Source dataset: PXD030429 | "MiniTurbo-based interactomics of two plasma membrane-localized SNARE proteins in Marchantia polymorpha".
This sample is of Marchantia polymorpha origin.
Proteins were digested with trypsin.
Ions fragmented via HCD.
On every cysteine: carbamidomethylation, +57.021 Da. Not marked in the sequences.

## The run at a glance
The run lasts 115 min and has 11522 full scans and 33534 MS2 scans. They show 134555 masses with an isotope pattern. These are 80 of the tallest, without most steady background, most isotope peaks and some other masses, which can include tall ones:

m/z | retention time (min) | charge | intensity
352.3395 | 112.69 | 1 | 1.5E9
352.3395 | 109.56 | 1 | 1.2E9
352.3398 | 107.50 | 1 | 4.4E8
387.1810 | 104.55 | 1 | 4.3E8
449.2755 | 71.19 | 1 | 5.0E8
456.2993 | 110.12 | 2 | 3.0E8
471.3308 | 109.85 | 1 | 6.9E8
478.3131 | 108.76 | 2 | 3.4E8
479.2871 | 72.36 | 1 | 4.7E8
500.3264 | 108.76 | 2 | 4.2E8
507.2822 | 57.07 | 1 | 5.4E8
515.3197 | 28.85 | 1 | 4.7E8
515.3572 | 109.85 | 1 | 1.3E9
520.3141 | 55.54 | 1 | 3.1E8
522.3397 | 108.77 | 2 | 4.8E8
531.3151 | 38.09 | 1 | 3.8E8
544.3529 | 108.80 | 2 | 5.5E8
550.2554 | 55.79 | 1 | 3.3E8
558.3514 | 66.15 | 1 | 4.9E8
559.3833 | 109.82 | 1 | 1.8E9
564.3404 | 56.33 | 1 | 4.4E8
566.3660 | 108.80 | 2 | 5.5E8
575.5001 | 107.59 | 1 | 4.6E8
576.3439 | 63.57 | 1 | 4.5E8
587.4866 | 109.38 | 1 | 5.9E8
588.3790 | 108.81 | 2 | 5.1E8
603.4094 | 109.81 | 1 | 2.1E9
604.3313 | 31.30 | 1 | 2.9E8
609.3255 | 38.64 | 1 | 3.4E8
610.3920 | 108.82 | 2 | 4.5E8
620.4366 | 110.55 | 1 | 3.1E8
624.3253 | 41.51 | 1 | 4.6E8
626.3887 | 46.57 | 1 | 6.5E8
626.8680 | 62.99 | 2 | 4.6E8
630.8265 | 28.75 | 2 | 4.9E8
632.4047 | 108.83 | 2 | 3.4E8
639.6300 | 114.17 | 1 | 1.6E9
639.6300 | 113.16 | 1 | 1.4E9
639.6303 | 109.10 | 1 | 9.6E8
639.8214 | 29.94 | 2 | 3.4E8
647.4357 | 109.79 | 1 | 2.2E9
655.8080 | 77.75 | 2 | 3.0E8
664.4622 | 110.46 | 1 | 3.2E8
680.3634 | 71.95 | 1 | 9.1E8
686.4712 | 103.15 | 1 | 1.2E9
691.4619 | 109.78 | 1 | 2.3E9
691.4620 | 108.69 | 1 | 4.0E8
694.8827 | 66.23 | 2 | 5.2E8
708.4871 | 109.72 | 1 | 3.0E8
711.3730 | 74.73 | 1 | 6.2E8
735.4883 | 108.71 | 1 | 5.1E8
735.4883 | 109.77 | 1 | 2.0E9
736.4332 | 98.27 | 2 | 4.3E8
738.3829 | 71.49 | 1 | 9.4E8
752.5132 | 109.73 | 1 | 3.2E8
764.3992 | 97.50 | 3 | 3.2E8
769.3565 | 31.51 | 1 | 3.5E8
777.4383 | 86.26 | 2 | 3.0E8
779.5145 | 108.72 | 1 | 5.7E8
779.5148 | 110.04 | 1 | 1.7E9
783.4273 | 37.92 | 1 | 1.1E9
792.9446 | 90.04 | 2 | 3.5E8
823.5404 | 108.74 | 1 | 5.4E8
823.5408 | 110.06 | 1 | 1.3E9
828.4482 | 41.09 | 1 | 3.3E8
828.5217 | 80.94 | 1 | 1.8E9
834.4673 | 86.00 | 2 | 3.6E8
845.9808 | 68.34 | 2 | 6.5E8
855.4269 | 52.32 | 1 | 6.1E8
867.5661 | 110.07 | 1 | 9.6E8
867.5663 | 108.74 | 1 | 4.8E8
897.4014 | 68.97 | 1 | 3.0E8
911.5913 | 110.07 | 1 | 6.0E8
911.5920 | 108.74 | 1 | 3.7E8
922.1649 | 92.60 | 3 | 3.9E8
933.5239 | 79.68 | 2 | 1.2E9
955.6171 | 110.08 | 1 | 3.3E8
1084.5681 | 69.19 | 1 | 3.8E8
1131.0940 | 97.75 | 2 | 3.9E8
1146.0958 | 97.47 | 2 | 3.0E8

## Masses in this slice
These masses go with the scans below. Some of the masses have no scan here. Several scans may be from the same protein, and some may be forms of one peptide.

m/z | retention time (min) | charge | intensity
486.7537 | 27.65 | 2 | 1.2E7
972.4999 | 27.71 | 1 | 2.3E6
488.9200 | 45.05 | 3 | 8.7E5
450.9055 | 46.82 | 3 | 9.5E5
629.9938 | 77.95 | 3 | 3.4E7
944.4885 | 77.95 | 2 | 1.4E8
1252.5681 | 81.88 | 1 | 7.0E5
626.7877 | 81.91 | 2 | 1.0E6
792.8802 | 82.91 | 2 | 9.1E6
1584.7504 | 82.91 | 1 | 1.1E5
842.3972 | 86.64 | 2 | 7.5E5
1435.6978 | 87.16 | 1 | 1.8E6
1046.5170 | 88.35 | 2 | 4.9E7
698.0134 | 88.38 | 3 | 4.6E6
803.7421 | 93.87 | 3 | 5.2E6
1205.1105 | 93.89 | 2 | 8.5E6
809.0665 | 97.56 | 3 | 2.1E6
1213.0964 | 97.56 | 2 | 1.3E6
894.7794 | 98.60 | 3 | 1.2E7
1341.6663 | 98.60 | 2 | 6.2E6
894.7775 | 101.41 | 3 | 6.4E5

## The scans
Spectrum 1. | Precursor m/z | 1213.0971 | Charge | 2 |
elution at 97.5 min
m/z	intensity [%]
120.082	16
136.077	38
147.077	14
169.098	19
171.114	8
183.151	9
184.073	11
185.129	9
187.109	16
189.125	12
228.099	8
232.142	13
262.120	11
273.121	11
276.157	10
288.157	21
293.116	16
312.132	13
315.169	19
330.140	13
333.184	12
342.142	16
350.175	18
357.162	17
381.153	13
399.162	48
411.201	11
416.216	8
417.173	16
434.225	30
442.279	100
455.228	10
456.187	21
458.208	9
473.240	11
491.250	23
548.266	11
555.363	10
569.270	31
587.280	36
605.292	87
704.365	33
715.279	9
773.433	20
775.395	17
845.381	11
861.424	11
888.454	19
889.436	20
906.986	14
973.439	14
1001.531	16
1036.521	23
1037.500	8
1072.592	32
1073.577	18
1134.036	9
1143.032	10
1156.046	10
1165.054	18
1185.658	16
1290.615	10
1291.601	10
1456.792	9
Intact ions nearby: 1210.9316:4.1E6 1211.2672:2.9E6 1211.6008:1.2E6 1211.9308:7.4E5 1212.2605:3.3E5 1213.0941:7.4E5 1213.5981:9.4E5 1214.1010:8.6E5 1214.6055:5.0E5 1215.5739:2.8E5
Possible sequences:
  LADNCTGLQGFLVFNAVGGGTGSGL | 0.99
Source protein: Tubulin alpha chain (MARPO_0083s0058, A0A2R6WJR0)
Assignments:
189.125 → y2
276.157 → y3
434.225 → y5
491.250 → y6
548.266 → y7
605.292 → y8
704.365 → y9
775.395 → y10
889.436 → y11
1036.521 → y12
185.129 → b2
845.381 → b8
973.439 → b9
1290.615 → b12
171.114 → y2-H2O
315.169 → y4-H2O
416.216 → y5-H2O
473.240 → y6-H2O
587.280 → y8-H2O
715.279 → b7-NH3
273.121 → internal GGGT
120.082 → imm F

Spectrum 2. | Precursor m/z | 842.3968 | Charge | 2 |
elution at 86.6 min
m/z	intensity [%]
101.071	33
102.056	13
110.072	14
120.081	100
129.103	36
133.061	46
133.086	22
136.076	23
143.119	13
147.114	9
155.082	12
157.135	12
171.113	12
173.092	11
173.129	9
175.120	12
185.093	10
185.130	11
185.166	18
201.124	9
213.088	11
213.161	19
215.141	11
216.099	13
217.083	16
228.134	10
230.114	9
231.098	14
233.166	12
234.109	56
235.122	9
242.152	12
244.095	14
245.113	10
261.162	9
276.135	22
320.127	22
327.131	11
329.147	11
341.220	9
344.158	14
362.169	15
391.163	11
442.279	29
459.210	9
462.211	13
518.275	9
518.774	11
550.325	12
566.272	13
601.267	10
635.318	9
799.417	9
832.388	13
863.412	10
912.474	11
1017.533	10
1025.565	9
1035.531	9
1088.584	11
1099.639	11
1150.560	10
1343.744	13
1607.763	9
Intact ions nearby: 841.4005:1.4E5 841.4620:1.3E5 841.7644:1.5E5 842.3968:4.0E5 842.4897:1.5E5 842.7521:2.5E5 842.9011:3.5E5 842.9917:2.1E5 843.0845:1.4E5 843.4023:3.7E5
Possible sequences:
  FDGALNVDITEFQTN | 0.90
Source protein: Tubulin alpha chain (MARPO_0083s0058, A0A2R6WJR0)
Assignments:
133.061 → y1
234.109 → y2
362.169 → y3
320.127 → b3
391.163 → b4
832.388 → b8
216.099 → y2-H2O
217.083 → y2-NH3
344.158 → y3-H2O
601.267 → b6-NH3
242.152 → internal GAL
244.095 → internal DGA
329.147 → internal NVD
459.210 → internal DITE
101.071 → imm Q
102.056 → imm E
120.081 → imm F

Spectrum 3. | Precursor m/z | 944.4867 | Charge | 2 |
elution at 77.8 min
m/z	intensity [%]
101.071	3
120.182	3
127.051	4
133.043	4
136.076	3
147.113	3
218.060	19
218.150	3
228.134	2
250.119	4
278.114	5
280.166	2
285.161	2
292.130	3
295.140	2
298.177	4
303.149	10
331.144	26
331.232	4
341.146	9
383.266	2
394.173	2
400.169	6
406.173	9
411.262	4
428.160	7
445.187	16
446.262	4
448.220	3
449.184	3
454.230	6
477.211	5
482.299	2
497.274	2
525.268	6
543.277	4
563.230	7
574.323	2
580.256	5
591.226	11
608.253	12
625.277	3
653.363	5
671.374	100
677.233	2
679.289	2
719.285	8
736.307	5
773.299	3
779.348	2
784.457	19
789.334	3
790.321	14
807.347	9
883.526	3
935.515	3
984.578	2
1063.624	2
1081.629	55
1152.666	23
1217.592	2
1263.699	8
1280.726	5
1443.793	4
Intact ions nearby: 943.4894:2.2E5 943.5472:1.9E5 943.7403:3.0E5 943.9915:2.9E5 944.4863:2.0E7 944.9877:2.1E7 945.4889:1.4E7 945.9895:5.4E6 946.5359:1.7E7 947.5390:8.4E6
Possible sequences:
  CGINYQAPTVIPGADLAK | 0.99
Source protein: Tubulin alpha chain (MARPO_0083s0058, A0A2R6WJR0)
Assignments:
147.113 → y1
218.150 → y2
331.232 → y3
446.262 → y4
574.323 → y6
671.374 → y7
784.457 → y8
883.526 → y9
984.578 → y10
1081.629 → y11
1152.666 → y12
1280.726 → y13
1443.793 → y14
218.060 → b2
331.144 → b3
445.187 → b4
608.253 → b5
736.307 → b6
807.347 → b7
1217.592 → b11
653.363 → y7-H2O
1063.624 → y11-H2O
1263.699 → y13-NH3
428.160 → b4-NH3
591.226 → b5-NH3
719.285 → b6-NH3
789.334 → b7-H2O
790.321 → b7-NH3
133.043 → a1
303.149 → a3
580.256 → a5
779.348 → a7
228.134 → internal IN
250.119 → internal NY-CO
278.114 → internal NY
280.166 → internal PTV-H2O
292.130 → internal YQ
298.177 → internal PTV
341.146 → internal PGAD
406.173 → internal NYQ
411.262 → internal PTVI
448.220 → internal GINY
454.230 → internal PGADL
477.211 → internal NYQA
525.268 → internal PGADLA
101.071 → imm Q
136.076 → imm Y

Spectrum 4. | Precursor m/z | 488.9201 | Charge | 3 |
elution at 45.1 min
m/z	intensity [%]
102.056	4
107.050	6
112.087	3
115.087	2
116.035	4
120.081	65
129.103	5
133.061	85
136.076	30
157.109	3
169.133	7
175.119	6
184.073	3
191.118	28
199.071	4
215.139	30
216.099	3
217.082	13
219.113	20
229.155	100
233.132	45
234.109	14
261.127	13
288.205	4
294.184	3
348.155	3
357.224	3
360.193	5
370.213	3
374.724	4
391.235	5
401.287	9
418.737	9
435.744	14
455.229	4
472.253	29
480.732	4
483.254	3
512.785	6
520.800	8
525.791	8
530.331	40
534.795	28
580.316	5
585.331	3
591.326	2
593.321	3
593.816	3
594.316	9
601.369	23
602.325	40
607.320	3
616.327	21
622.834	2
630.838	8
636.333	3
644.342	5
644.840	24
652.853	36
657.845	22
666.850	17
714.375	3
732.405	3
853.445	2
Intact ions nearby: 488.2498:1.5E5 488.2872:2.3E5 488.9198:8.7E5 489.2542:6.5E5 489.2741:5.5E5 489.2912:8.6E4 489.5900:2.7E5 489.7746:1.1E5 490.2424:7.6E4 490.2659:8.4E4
Possible sequences:
  RSLDIERPTYTN | 0.99
Source protein: Tubulin alpha chain (MARPO_0083s0058, A0A2R6WJR0)
Assignments:
133.061 → y1
234.109 → y2
357.224 → b3
472.253 → b4
585.331 → b5
714.375 → b6
435.744 → b7++
534.795 → b9++
616.327 → b10++
666.850 → b11++
116.035 → y1-NH3
216.099 → y2-H2O
217.082 → y2-NH3
455.229 → b4-NH3
853.445 → b7-NH3
525.791 → b9-H2O++
607.320 → b10-H2O++
657.845 → b11-H2O++
102.056 → imm E
112.087 → imm R-NH3
136.076 → imm Y

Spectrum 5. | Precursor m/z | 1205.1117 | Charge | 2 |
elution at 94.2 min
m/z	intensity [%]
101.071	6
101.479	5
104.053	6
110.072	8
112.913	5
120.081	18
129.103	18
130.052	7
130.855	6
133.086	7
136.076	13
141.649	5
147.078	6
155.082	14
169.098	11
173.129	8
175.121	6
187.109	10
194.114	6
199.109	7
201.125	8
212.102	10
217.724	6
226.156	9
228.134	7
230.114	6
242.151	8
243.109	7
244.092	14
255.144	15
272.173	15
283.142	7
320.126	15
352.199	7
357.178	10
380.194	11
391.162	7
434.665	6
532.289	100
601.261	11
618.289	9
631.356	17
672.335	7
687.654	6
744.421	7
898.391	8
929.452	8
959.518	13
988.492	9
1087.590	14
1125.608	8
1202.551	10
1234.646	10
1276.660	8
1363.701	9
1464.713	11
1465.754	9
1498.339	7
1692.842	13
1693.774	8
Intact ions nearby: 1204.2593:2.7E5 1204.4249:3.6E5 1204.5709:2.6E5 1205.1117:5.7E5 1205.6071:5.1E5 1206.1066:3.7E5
Against scan 2, the neutral mass is about 725.43 Da heavier. Recurring here: scan 2's b3 and b4. Moved by the same mass: scan 2's y2 to 959.518 (y8 here), y3 to 1087.590 (y9 here).
Possible sequences:
  FDGALNVDITEFQTNLVPYPR | 0.99
Source protein: Tubulin alpha chain (MARPO_0083s0058, A0A2R6WJR0)
Assignments:
175.121 → y1
272.173 → y2
532.289 → y4
631.356 → y5
959.518 → y8
1087.590 → y9
1234.646 → y10
1363.701 → y11
1692.842 → y14
320.126 → b3
391.162 → b4
618.289 → b6
255.144 → y2-NH3
601.261 → b6-NH3
212.102 → internal QT-H2O
228.134 → internal LN
230.114 → internal QT
242.151 → internal GAL
244.092 → internal DGA
357.178 → internal DGAL
101.071 → imm Q
120.081 → imm F
136.076 → imm Y

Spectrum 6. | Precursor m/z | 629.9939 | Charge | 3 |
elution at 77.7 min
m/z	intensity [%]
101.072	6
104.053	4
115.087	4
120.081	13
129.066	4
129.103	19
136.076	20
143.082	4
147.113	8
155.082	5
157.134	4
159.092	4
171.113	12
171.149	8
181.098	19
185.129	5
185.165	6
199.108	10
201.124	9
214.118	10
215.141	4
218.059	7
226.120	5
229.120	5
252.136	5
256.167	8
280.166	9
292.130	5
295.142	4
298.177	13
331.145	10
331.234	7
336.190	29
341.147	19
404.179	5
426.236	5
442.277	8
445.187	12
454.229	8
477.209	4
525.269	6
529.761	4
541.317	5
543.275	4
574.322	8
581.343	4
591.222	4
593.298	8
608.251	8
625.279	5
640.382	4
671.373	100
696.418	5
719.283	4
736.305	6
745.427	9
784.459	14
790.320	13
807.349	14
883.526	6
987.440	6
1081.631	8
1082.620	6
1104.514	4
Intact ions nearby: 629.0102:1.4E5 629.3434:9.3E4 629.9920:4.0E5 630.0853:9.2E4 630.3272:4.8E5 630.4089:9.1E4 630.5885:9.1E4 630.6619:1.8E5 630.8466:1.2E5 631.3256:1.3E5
The same neutral mass as scan 3, at another charge and at about the same time. Recurring here: that scan's b7, y1, y3, y6, y7, y8, y9 and y11.
Possible sequences:
  CGINYQAPTVIPGADLAK | 0.99
Source protein: Tubulin alpha chain (MARPO_0083s0058, A0A2R6WJR0)
Assignments:
147.113 → y1
331.234 → y3
574.322 → y6
671.373 → y7
336.190 → y7++
784.459 → y8
883.526 → y9
1081.631 → y11
541.317 → y11++
218.059 → b2
331.145 → b3
445.187 → b4
608.251 → b5
736.305 → b6
807.349 → b7
1104.514 → b10
129.103 → y1-H2O
201.124 → y2-NH3
591.222 → b5-NH3
719.283 → b6-NH3
790.320 → b7-NH3
987.440 → b9-H2O
129.066 → internal GA
155.082 → internal PG
157.134 → internal LA-CO
171.113 → internal GI
181.098 → internal PT-H2O
185.129 → internal LA
199.108 → internal PT
226.120 → internal PGA
229.120 → internal DL
280.166 → internal PTV-H2O
292.130 → internal YQ
298.177 → internal PTV
341.147 → internal PGAD
454.229 → internal PGADL
477.209 → internal NYQA
525.269 → internal PGADLA
101.072 → imm Q
136.076 → imm Y

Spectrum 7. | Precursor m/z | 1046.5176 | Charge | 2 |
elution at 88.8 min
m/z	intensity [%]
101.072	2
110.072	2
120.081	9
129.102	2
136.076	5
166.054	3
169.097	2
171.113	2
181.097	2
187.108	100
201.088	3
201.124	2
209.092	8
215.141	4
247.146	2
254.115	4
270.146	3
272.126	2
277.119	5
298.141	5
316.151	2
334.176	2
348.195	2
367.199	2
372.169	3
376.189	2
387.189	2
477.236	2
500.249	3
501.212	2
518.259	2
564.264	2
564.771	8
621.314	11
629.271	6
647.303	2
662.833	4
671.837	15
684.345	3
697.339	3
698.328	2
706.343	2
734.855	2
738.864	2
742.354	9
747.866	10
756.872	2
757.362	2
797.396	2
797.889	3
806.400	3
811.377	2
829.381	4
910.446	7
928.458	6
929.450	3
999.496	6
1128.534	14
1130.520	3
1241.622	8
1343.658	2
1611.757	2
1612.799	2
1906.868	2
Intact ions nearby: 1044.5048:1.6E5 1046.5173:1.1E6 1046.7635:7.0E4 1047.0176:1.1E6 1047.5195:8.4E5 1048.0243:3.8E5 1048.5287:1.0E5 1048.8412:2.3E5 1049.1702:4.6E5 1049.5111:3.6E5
Possible sequences:
  AYHEQLSVAEITSTVFEPA | 0.99
Source protein: Tubulin alpha chain (MARPO_0083s0058, A0A2R6WJR0)
Assignments:
187.108 → y2
316.151 → y3
372.169 → b3
501.212 → b4
629.271 → b5
742.354 → b6
829.381 → b7
928.458 → b8
999.496 → b9
500.249 → b9++
1128.534 → b10
564.771 → b10++
1241.622 → b11
621.314 → b11++
671.837 → b12++
169.097 → y2-H2O
298.141 → y3-H2O
811.377 → b7-H2O
910.446 → b8-H2O
662.833 → b12-H2O++
706.343 → b13-H2O++
756.872 → b14-H2O++
757.362 → b14-NH3++
1612.799 → b15-NH3
806.400 → b15-H2O++
171.113 → internal VA
201.088 → internal AE
201.124 → internal LS
215.141 → internal IT
247.146 → internal VF
277.119 → internal FE
348.195 → internal TVF
376.189 → internal VFE
387.189 → internal SVAE
477.236 → internal TVFE
101.072 → imm Q
110.072 → imm H
120.081 → imm F
136.076 → imm Y

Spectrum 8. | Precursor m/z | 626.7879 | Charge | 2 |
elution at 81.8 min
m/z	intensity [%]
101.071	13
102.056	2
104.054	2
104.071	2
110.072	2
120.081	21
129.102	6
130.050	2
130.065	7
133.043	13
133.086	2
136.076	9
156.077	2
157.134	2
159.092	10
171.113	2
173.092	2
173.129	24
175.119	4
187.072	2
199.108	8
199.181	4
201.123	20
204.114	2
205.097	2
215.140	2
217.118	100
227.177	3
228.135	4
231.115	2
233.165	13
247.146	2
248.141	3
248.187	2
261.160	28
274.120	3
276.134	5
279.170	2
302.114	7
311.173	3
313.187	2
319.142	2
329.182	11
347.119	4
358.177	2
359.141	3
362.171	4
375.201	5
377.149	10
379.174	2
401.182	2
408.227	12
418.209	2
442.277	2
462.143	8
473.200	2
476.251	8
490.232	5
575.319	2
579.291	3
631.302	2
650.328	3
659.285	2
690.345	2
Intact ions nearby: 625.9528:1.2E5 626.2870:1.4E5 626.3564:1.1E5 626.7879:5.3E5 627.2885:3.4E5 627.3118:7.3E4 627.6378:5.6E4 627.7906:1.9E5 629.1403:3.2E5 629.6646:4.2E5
Possible sequences:
  TVQFVDWCPT | 0.99
Source protein: Tubulin alpha chain (MARPO_0083s0058, A0A2R6WJR0)
Assignments:
217.118 → y2
377.149 → y3
201.123 → b2
329.182 → b3
476.251 → b4
575.319 → b5
690.345 → b6
102.056 → y1-H2O
199.108 → y2-H2O
359.141 → y3-H2O
311.173 → b3-H2O
173.129 → a2
228.135 → internal VQ
247.146 → internal FV
248.141 → internal QF-CO
274.120 → internal DW-CO
276.134 → internal QF
302.114 → internal DW
347.119 → internal WC
362.171 → internal FVD
375.201 → internal VQF
401.182 → internal VDW
462.143 → internal DWC
490.232 → internal QFVD
101.071 → imm Q
120.081 → imm F
133.043 → imm C(cam)
159.092 → imm W

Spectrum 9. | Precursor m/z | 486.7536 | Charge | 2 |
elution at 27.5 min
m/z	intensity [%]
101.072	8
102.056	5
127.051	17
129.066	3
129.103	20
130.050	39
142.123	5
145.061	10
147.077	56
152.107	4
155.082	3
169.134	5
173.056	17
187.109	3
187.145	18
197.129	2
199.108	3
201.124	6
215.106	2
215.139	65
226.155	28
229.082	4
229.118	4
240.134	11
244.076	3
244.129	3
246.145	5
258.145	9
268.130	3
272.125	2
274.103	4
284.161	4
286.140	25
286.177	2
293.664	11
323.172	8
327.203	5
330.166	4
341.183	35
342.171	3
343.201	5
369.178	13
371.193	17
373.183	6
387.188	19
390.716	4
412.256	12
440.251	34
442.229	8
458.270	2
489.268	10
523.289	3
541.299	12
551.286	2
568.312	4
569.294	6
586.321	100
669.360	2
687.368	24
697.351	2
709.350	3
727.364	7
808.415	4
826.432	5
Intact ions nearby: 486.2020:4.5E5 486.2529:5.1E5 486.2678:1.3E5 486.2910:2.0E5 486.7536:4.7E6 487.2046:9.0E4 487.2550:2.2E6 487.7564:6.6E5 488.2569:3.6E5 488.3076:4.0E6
Possible sequences:
  GDLTPKDVQ | 0.99
Source protein: Tubulin alpha chain (MARPO_0083s0058, A0A2R6WJR0)
Assignments:
147.077 → y1
246.145 → y2
489.268 → y4
586.321 → y5
293.664 → y5++
687.368 → y6
173.056 → b2
286.140 → b3
387.188 → b4
727.364 → b7
826.432 → b8
129.066 → y1-H2O
130.050 → y1-NH3
229.118 → y2-NH3
568.312 → y5-H2O
569.294 → y5-NH3
669.360 → y6-H2O
268.130 → b3-H2O
369.178 → b4-H2O
709.350 → b7-H2O
808.415 → b8-H2O
145.061 → a2
258.145 → a3
187.145 → internal LT-CO
197.129 → internal LT-H2O
199.108 → internal TP
215.139 → internal LT
226.155 → internal PK
244.129 → internal KD
327.203 → internal TPK
330.166 → internal DLT
341.183 → internal PKD
440.251 → internal PKDV
442.229 → internal TPKD
101.072 → imm Q

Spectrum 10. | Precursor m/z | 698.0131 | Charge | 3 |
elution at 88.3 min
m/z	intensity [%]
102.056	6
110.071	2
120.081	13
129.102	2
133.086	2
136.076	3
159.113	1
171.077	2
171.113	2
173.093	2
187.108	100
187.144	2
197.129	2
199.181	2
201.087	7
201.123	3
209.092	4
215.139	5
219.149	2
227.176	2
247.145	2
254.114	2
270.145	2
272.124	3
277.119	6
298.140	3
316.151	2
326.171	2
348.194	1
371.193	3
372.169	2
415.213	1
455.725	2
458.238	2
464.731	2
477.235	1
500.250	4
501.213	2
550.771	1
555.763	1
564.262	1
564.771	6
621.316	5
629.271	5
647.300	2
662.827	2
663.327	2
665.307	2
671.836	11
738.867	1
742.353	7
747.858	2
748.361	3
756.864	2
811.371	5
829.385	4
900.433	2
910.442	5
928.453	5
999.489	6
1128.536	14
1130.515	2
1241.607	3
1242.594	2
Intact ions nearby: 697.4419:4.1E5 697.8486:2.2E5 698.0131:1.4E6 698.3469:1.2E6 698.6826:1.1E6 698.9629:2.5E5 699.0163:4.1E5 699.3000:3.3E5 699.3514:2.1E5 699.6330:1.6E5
Same neutral mass as scan 7, in a different charge state. The peaks in common include scan 7's b9++, b10, b10++, b11, b11++, b12++, y2 and y3.
Possible sequences:
  AYHEQLSVAEITSTVFEPA | 0.99
Source protein: Tubulin alpha chain (MARPO_0083s0058, A0A2R6WJR0)
Assignments:
187.108 → y2
316.151 → y3
372.169 → b3
501.213 → b4
629.271 → b5
742.353 → b6
829.385 → b7
928.453 → b8
464.731 → b8++
999.489 → b9
500.250 → b9++
1128.536 → b10
564.771 → b10++
1241.607 → b11
621.316 → b11++
671.836 → b12++
298.140 → y3-H2O
811.371 → b7-H2O
910.442 → b8-H2O
455.725 → b8-H2O++
555.763 → b10-H2O++
662.827 → b12-H2O++
756.864 → b14-H2O++
171.113 → internal VA
173.093 → internal AE-CO
187.144 → internal IT-CO
197.129 → internal IT-H2O
201.087 → internal AE
201.123 → internal LS
215.139 → internal IT
219.149 → internal VF-CO
247.145 → internal VF
277.119 → internal FE
348.194 → internal TVF
371.193 → internal EQL
477.235 → internal TVFE
102.056 → imm E
110.071 → imm H
120.081 → imm F
136.076 → imm Y
663.327 → b12-H2O++ isotope

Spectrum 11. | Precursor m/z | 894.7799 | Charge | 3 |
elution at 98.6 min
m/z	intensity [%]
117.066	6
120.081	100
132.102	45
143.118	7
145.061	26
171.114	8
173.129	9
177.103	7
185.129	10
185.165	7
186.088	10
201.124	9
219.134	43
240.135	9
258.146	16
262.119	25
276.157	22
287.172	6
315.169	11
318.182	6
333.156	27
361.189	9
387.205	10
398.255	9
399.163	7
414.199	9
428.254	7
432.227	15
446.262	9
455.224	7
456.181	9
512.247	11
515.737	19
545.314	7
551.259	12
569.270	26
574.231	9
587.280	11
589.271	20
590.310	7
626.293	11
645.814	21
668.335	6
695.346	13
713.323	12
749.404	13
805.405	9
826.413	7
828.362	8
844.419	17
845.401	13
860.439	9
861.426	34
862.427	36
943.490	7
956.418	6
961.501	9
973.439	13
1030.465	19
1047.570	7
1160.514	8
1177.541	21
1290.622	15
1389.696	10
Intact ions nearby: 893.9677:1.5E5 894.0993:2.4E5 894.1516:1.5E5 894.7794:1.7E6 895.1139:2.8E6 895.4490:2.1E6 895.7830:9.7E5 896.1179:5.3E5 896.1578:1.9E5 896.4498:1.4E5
Against scan 1, the neutral mass is about 257.14 Da heavier. Shared peaks include scan 1's b2, b9 and b12. Shifted by that mass: that scan's y2 to 446.262 (y5 here), y7 to 805.405 (y10 here), y8 to 862.427 (y11 here), y9 to 961.501 (y12 here).
Possible sequences:
  LADNCTGLQGFLVFNAVGGGTGSGLGSL | 0.99
Source protein: Tubulin alpha chain (MARPO_0083s0058, A0A2R6WJR0)
Assignments:
132.102 → y1
219.134 → y2
276.157 → y3
446.262 → y5
590.310 → y7
805.405 → y10
862.427 → y11
961.501 → y12
185.129 → b2
414.199 → b4
574.231 → b5
973.439 → b9
1030.465 → b10
1177.541 → b11
1290.622 → b12
1389.696 → b13
201.124 → y2-H2O
258.146 → y3-H2O
428.254 → y5-H2O
844.419 → y11-H2O
943.490 → y12-H2O
828.362 → b8-NH3
956.418 → b9-NH3
1160.514 → b11-NH3
117.066 → internal GS-CO
143.118 → internal GL-CO
145.061 → internal GS
171.114 → internal GL
186.088 → internal QG
262.119 → internal FN
315.169 → internal GSGL
318.182 → internal GFL
333.156 → internal QGF
361.189 → internal VFN
432.227 → internal VFNA
120.081 → imm F

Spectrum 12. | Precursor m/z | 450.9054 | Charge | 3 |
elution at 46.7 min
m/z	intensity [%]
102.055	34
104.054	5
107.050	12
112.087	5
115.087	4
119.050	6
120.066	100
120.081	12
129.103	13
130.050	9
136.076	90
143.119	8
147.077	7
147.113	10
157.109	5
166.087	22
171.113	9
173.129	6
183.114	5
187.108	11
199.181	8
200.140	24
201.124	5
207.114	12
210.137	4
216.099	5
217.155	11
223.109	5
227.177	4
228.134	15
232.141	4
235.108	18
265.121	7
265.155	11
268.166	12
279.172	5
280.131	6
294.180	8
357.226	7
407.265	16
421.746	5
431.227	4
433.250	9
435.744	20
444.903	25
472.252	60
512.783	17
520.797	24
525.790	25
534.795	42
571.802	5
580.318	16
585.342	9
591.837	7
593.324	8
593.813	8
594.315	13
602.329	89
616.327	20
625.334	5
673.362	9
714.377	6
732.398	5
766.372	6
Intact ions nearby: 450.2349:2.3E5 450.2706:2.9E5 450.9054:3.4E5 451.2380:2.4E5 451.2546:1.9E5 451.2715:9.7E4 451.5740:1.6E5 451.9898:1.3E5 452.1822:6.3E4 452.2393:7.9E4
Against scan 4, the neutral mass is about 114.04 Da lighter. The peaks in common include that scan's b3, b4, b5, b6, b7++, b9++ and b10++. Moved by the same mass: scan 4's y2 to 120.066 (y1 here).
Possible sequences:
  RSLDIERPTYT | 0.99
Source protein: Tubulin alpha chain (MARPO_0083s0058, A0A2R6WJR0)
Assignments:
120.066 → y1
766.372 → y6
357.226 → b3
472.252 → b4
585.342 → b5
714.377 → b6
435.744 → b7++
534.795 → b9++
616.327 → b10++
102.055 → y1-H2O
265.121 → y2-H2O
431.227 → y7-H2O++
525.790 → b9-H2O++
444.903 → precursor-H2O+++
173.129 → internal SL-CO
183.114 → internal SL-H2O
201.124 → internal SL
112.087 → imm R-NH3
136.076 → imm Y

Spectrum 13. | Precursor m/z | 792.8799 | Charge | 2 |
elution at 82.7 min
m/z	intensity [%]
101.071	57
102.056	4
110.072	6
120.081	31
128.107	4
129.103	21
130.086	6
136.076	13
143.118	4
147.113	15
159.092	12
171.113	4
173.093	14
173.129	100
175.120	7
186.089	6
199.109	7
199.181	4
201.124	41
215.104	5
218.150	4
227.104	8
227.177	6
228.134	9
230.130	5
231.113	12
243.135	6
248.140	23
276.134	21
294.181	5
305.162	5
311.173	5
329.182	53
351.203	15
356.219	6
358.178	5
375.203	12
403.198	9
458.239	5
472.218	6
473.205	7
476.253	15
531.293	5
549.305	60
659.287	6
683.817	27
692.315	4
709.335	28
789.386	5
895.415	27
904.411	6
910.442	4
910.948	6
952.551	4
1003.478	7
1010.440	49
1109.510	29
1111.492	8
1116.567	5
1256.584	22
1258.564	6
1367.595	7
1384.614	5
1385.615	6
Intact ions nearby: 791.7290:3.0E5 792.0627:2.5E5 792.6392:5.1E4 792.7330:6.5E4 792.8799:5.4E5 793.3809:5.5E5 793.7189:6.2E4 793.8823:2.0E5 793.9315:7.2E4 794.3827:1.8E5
Compared with scan 8, the neutral mass is about 332.18 Da heavier. Shared peaks include that scan's b2, b3 and b4. Moved by the same mass: scan 8's y2 to 549.305 (y5 here), y3 to 709.335 (y6 here).
Possible sequences:
  TVQFVDWCPTGFK | 0.99
Source protein: Tubulin alpha chain (MARPO_0083s0058, A0A2R6WJR0)
Assignments:
147.113 → y1
294.181 → y2
351.203 → y3
549.305 → y5
709.335 → y6
895.415 → y7
1010.440 → y8
1109.510 → y9
1256.584 → y10
201.124 → b2
329.182 → b3
476.253 → b4
129.103 → y1-H2O
130.086 → y1-NH3
531.293 → y5-H2O
692.315 → y6-NH3
683.817 → y11-H2O++
311.173 → b3-H2O
458.239 → b4-H2O
173.129 → a2
171.113 → internal PT-CO
199.109 → internal PT
215.104 → internal VD
228.134 → internal VQ
248.140 → internal QF-CO
276.134 → internal QF
375.203 → internal VQF
403.198 → internal PTGF
101.071 → imm Q
120.081 → imm F
159.092 → imm W
Probable co-eluting peptide: LLELLVDGADQATAR (2+, m/z 792.93): y1 175.120, b2 227.177, b3 356.219, y8 789.386, y9 904.411, y10 1003.478, y11 1116.567

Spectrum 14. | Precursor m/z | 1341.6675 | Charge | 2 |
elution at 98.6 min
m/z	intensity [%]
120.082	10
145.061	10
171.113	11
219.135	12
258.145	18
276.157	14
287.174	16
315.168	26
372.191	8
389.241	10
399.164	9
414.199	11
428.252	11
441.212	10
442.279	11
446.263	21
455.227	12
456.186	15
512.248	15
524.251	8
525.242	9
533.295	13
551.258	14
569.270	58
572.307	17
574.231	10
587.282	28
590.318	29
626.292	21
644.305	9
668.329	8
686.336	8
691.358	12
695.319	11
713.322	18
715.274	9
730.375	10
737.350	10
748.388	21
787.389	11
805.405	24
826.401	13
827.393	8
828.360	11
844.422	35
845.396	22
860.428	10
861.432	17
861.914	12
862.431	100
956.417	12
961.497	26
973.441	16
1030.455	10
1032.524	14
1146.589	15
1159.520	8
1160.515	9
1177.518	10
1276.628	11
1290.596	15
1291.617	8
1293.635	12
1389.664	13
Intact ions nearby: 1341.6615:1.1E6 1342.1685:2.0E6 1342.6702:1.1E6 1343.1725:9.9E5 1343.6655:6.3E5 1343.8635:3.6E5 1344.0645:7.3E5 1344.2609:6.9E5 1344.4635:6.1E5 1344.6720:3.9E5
The same neutral mass as scan 11, at another charge and at about the same time. Recurring here: scan 11's b12, y2, y3, y5, y7, y10, y11 and y12.
Possible sequences:
  LADNCTGLQGFLVFNAVGGGTGSGLGSL | 0.99
Source protein: Tubulin alpha chain (MARPO_0083s0058, A0A2R6WJR0)
Assignments:
219.135 → y2
276.157 → y3
389.241 → y4
446.263 → y5
533.295 → y6
590.318 → y7
691.358 → y8
748.388 → y9
805.405 → y10
862.431 → y11
961.497 → y12
1032.524 → y13
1146.589 → y14
1293.635 → y15
414.199 → b4
574.231 → b5
845.396 → b8
973.441 → b9
1030.455 → b10
1177.518 → b11
1290.596 → b12
1389.664 → b13
258.145 → y3-H2O
428.252 → y5-H2O
572.307 → y7-H2O
730.375 → y9-H2O
787.389 → y10-H2O
844.422 → y11-H2O
1276.628 → y15-NH3
715.274 → b7-NH3
828.360 → b8-NH3
956.417 → b9-NH3
1159.520 → b11-H2O
1160.515 → b11-NH3
145.061 → internal GS
171.113 → internal GL
315.168 → internal GSGL
120.082 → imm F

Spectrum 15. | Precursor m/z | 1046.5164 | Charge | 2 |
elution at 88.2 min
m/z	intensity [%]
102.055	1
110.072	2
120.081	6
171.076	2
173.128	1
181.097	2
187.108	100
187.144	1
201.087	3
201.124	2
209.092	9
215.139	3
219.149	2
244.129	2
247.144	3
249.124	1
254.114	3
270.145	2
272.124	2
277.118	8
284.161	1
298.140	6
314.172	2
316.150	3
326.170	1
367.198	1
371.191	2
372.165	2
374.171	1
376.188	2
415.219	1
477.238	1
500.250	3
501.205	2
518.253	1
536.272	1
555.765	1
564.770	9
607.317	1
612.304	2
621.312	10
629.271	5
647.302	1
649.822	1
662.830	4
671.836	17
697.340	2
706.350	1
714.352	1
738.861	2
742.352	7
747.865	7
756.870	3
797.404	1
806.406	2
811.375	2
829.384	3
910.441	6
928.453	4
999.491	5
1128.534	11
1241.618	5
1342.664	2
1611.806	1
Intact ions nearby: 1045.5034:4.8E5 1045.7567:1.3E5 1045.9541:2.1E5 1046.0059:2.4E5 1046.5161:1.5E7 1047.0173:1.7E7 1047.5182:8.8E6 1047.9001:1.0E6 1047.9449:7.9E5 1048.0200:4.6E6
Same neutral mass as scan 10, at another charge and at about the same time. Shared peaks include that scan's b9++, b10, b10++, b11, b11++, b12++, y2 and y3.
Possible sequences:
  AYHEQLSVAEITSTVFEPA | 0.99
Source protein: Tubulin alpha chain (MARPO_0083s0058, A0A2R6WJR0)
Assignments:
187.108 → y2
316.150 → y3
372.165 → b3
501.205 → b4
629.271 → b5
742.352 → b6
829.384 → b7
928.453 → b8
999.491 → b9
500.250 → b9++
1128.534 → b10
564.770 → b10++
1241.618 → b11
621.312 → b11++
1342.664 → b12
671.836 → b12++
298.140 → y3-H2O
811.375 → b7-H2O
910.441 → b8-H2O
555.765 → b10-H2O++
612.304 → b11-H2O++
662.830 → b12-H2O++
706.350 → b13-H2O++
756.870 → b14-H2O++
1611.806 → b15-H2O
806.406 → b15-H2O++
173.128 → internal LS-CO
187.144 → internal IT-CO
201.087 → internal AE
201.124 → internal LS
215.139 → internal IT
219.149 → internal VF-CO
247.144 → internal VF
249.124 → internal FE-CO
277.118 → internal FE
314.172 → internal AEI
371.191 → internal EQL
374.171 → internal FEP
376.188 → internal VFE
415.219 → internal AEIT
477.238 → internal TVFE
102.055 → imm E
110.072 → imm H
120.081 → imm F

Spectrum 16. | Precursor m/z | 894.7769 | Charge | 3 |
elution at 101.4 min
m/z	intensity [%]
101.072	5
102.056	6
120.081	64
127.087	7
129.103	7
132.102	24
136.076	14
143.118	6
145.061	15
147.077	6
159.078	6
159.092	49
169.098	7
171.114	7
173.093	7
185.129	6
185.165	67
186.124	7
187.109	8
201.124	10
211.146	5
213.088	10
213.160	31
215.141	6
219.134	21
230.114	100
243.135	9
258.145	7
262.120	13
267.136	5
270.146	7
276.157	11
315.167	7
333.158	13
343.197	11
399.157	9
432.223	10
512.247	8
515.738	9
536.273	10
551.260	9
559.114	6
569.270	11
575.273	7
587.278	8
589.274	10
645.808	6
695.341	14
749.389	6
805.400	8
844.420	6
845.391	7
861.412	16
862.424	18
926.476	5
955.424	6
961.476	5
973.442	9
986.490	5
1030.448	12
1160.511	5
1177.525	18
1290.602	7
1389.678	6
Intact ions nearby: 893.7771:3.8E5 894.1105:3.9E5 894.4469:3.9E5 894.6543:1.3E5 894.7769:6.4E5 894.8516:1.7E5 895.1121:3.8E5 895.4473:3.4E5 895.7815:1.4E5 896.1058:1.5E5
Same precursor as scan 11, but 3 min later. Recurring here: that scan's b11, b12, b13, y1, y2, y3, y10 and y11.
Possible sequences:
  LADNCTGLQGFLVFNAVGGGTGSGLGSL | 0.90
Source protein: Tubulin alpha chain (MARPO_0083s0058, A0A2R6WJR0)
Assignments:
132.102 → y1
219.134 → y2
276.157 → y3
805.400 → y10
862.424 → y11
961.476 → y12
185.129 → b2
845.391 → b8
973.442 → b9
1030.448 → b10
1177.525 → b11
1290.602 → b12
1389.678 → b13
201.124 → y2-H2O
258.145 → y3-H2O
844.420 → y11-H2O
955.424 → b9-H2O
1160.511 → b11-NH3
315.167 → internal GSGL
432.223 → internal VFNA
101.072 → imm Q
120.081 → imm F

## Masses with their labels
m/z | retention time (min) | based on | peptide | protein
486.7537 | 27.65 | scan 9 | GDLTPKDVQ | Tubulin alpha chain (A0A2R6WJR0)
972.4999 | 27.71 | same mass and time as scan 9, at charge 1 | GDLTPKDVQ | Tubulin alpha chain (A0A2R6WJR0)
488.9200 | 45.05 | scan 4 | RSLDIERPTYTN | Tubulin alpha chain (A0A2R6WJR0)
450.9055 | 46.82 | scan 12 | RSLDIERPTYT | Tubulin alpha chain (A0A2R6WJR0)
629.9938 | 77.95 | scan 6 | CGINYQAPTVIPGADLAK | Tubulin alpha chain (A0A2R6WJR0)
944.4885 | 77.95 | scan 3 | CGINYQAPTVIPGADLAK | Tubulin alpha chain (A0A2R6WJR0)
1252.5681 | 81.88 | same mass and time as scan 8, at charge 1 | TVQFVDWCPT | Tubulin alpha chain (A0A2R6WJR0)
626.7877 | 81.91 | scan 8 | TVQFVDWCPT | Tubulin alpha chain (A0A2R6WJR0)
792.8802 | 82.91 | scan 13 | TVQFVDWCPTGFK | Tubulin alpha chain (A0A2R6WJR0)
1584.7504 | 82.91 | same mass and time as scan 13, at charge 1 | TVQFVDWCPTGFK | Tubulin alpha chain (A0A2R6WJR0)
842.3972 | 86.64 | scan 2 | FDGALNVDITEFQTN | Tubulin alpha chain (A0A2R6WJR0)
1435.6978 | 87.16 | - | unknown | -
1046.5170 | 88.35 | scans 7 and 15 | AYHEQLSVAEITSTVFEPA | Tubulin alpha chain (A0A2R6WJR0)
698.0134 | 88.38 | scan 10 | AYHEQLSVAEITSTVFEPA | Tubulin alpha chain (A0A2R6WJR0)
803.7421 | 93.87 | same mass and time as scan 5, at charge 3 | FDGALNVDITEFQTNLVPYPR | Tubulin alpha chain (A0A2R6WJR0)
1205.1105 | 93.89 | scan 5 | FDGALNVDITEFQTNLVPYPR | Tubulin alpha chain (A0A2R6WJR0)
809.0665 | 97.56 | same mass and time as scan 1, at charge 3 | LADNCTGLQGFLVFNAVGGGTGSGL | Tubulin alpha chain (A0A2R6WJR0)
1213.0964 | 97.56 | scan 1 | LADNCTGLQGFLVFNAVGGGTGSGL | Tubulin alpha chain (A0A2R6WJR0)
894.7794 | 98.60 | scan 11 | LADNCTGLQGFLVFNAVGGGTGSGLGSL | Tubulin alpha chain (A0A2R6WJR0)
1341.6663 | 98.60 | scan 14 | LADNCTGLQGFLVFNAVGGGTGSGLGSL | Tubulin alpha chain (A0A2R6WJR0)
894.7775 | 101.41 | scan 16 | LADNCTGLQGFLVFNAVGGGTGSGLGSL | Tubulin alpha chain (A0A2R6WJR0)

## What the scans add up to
- Scans 1, 2, 3, 4, 5, 6, 7, 8, 9, 10, 11, 12, 13, 14, 15 and 16: 11 peptides of Tubulin alpha chain (MARPO_0083s0058, A0A2R6WJR0). These scans cover residues 131-158, 221-232, 250-270, 287-305, 327-335 and 346-376 of its 455 residues.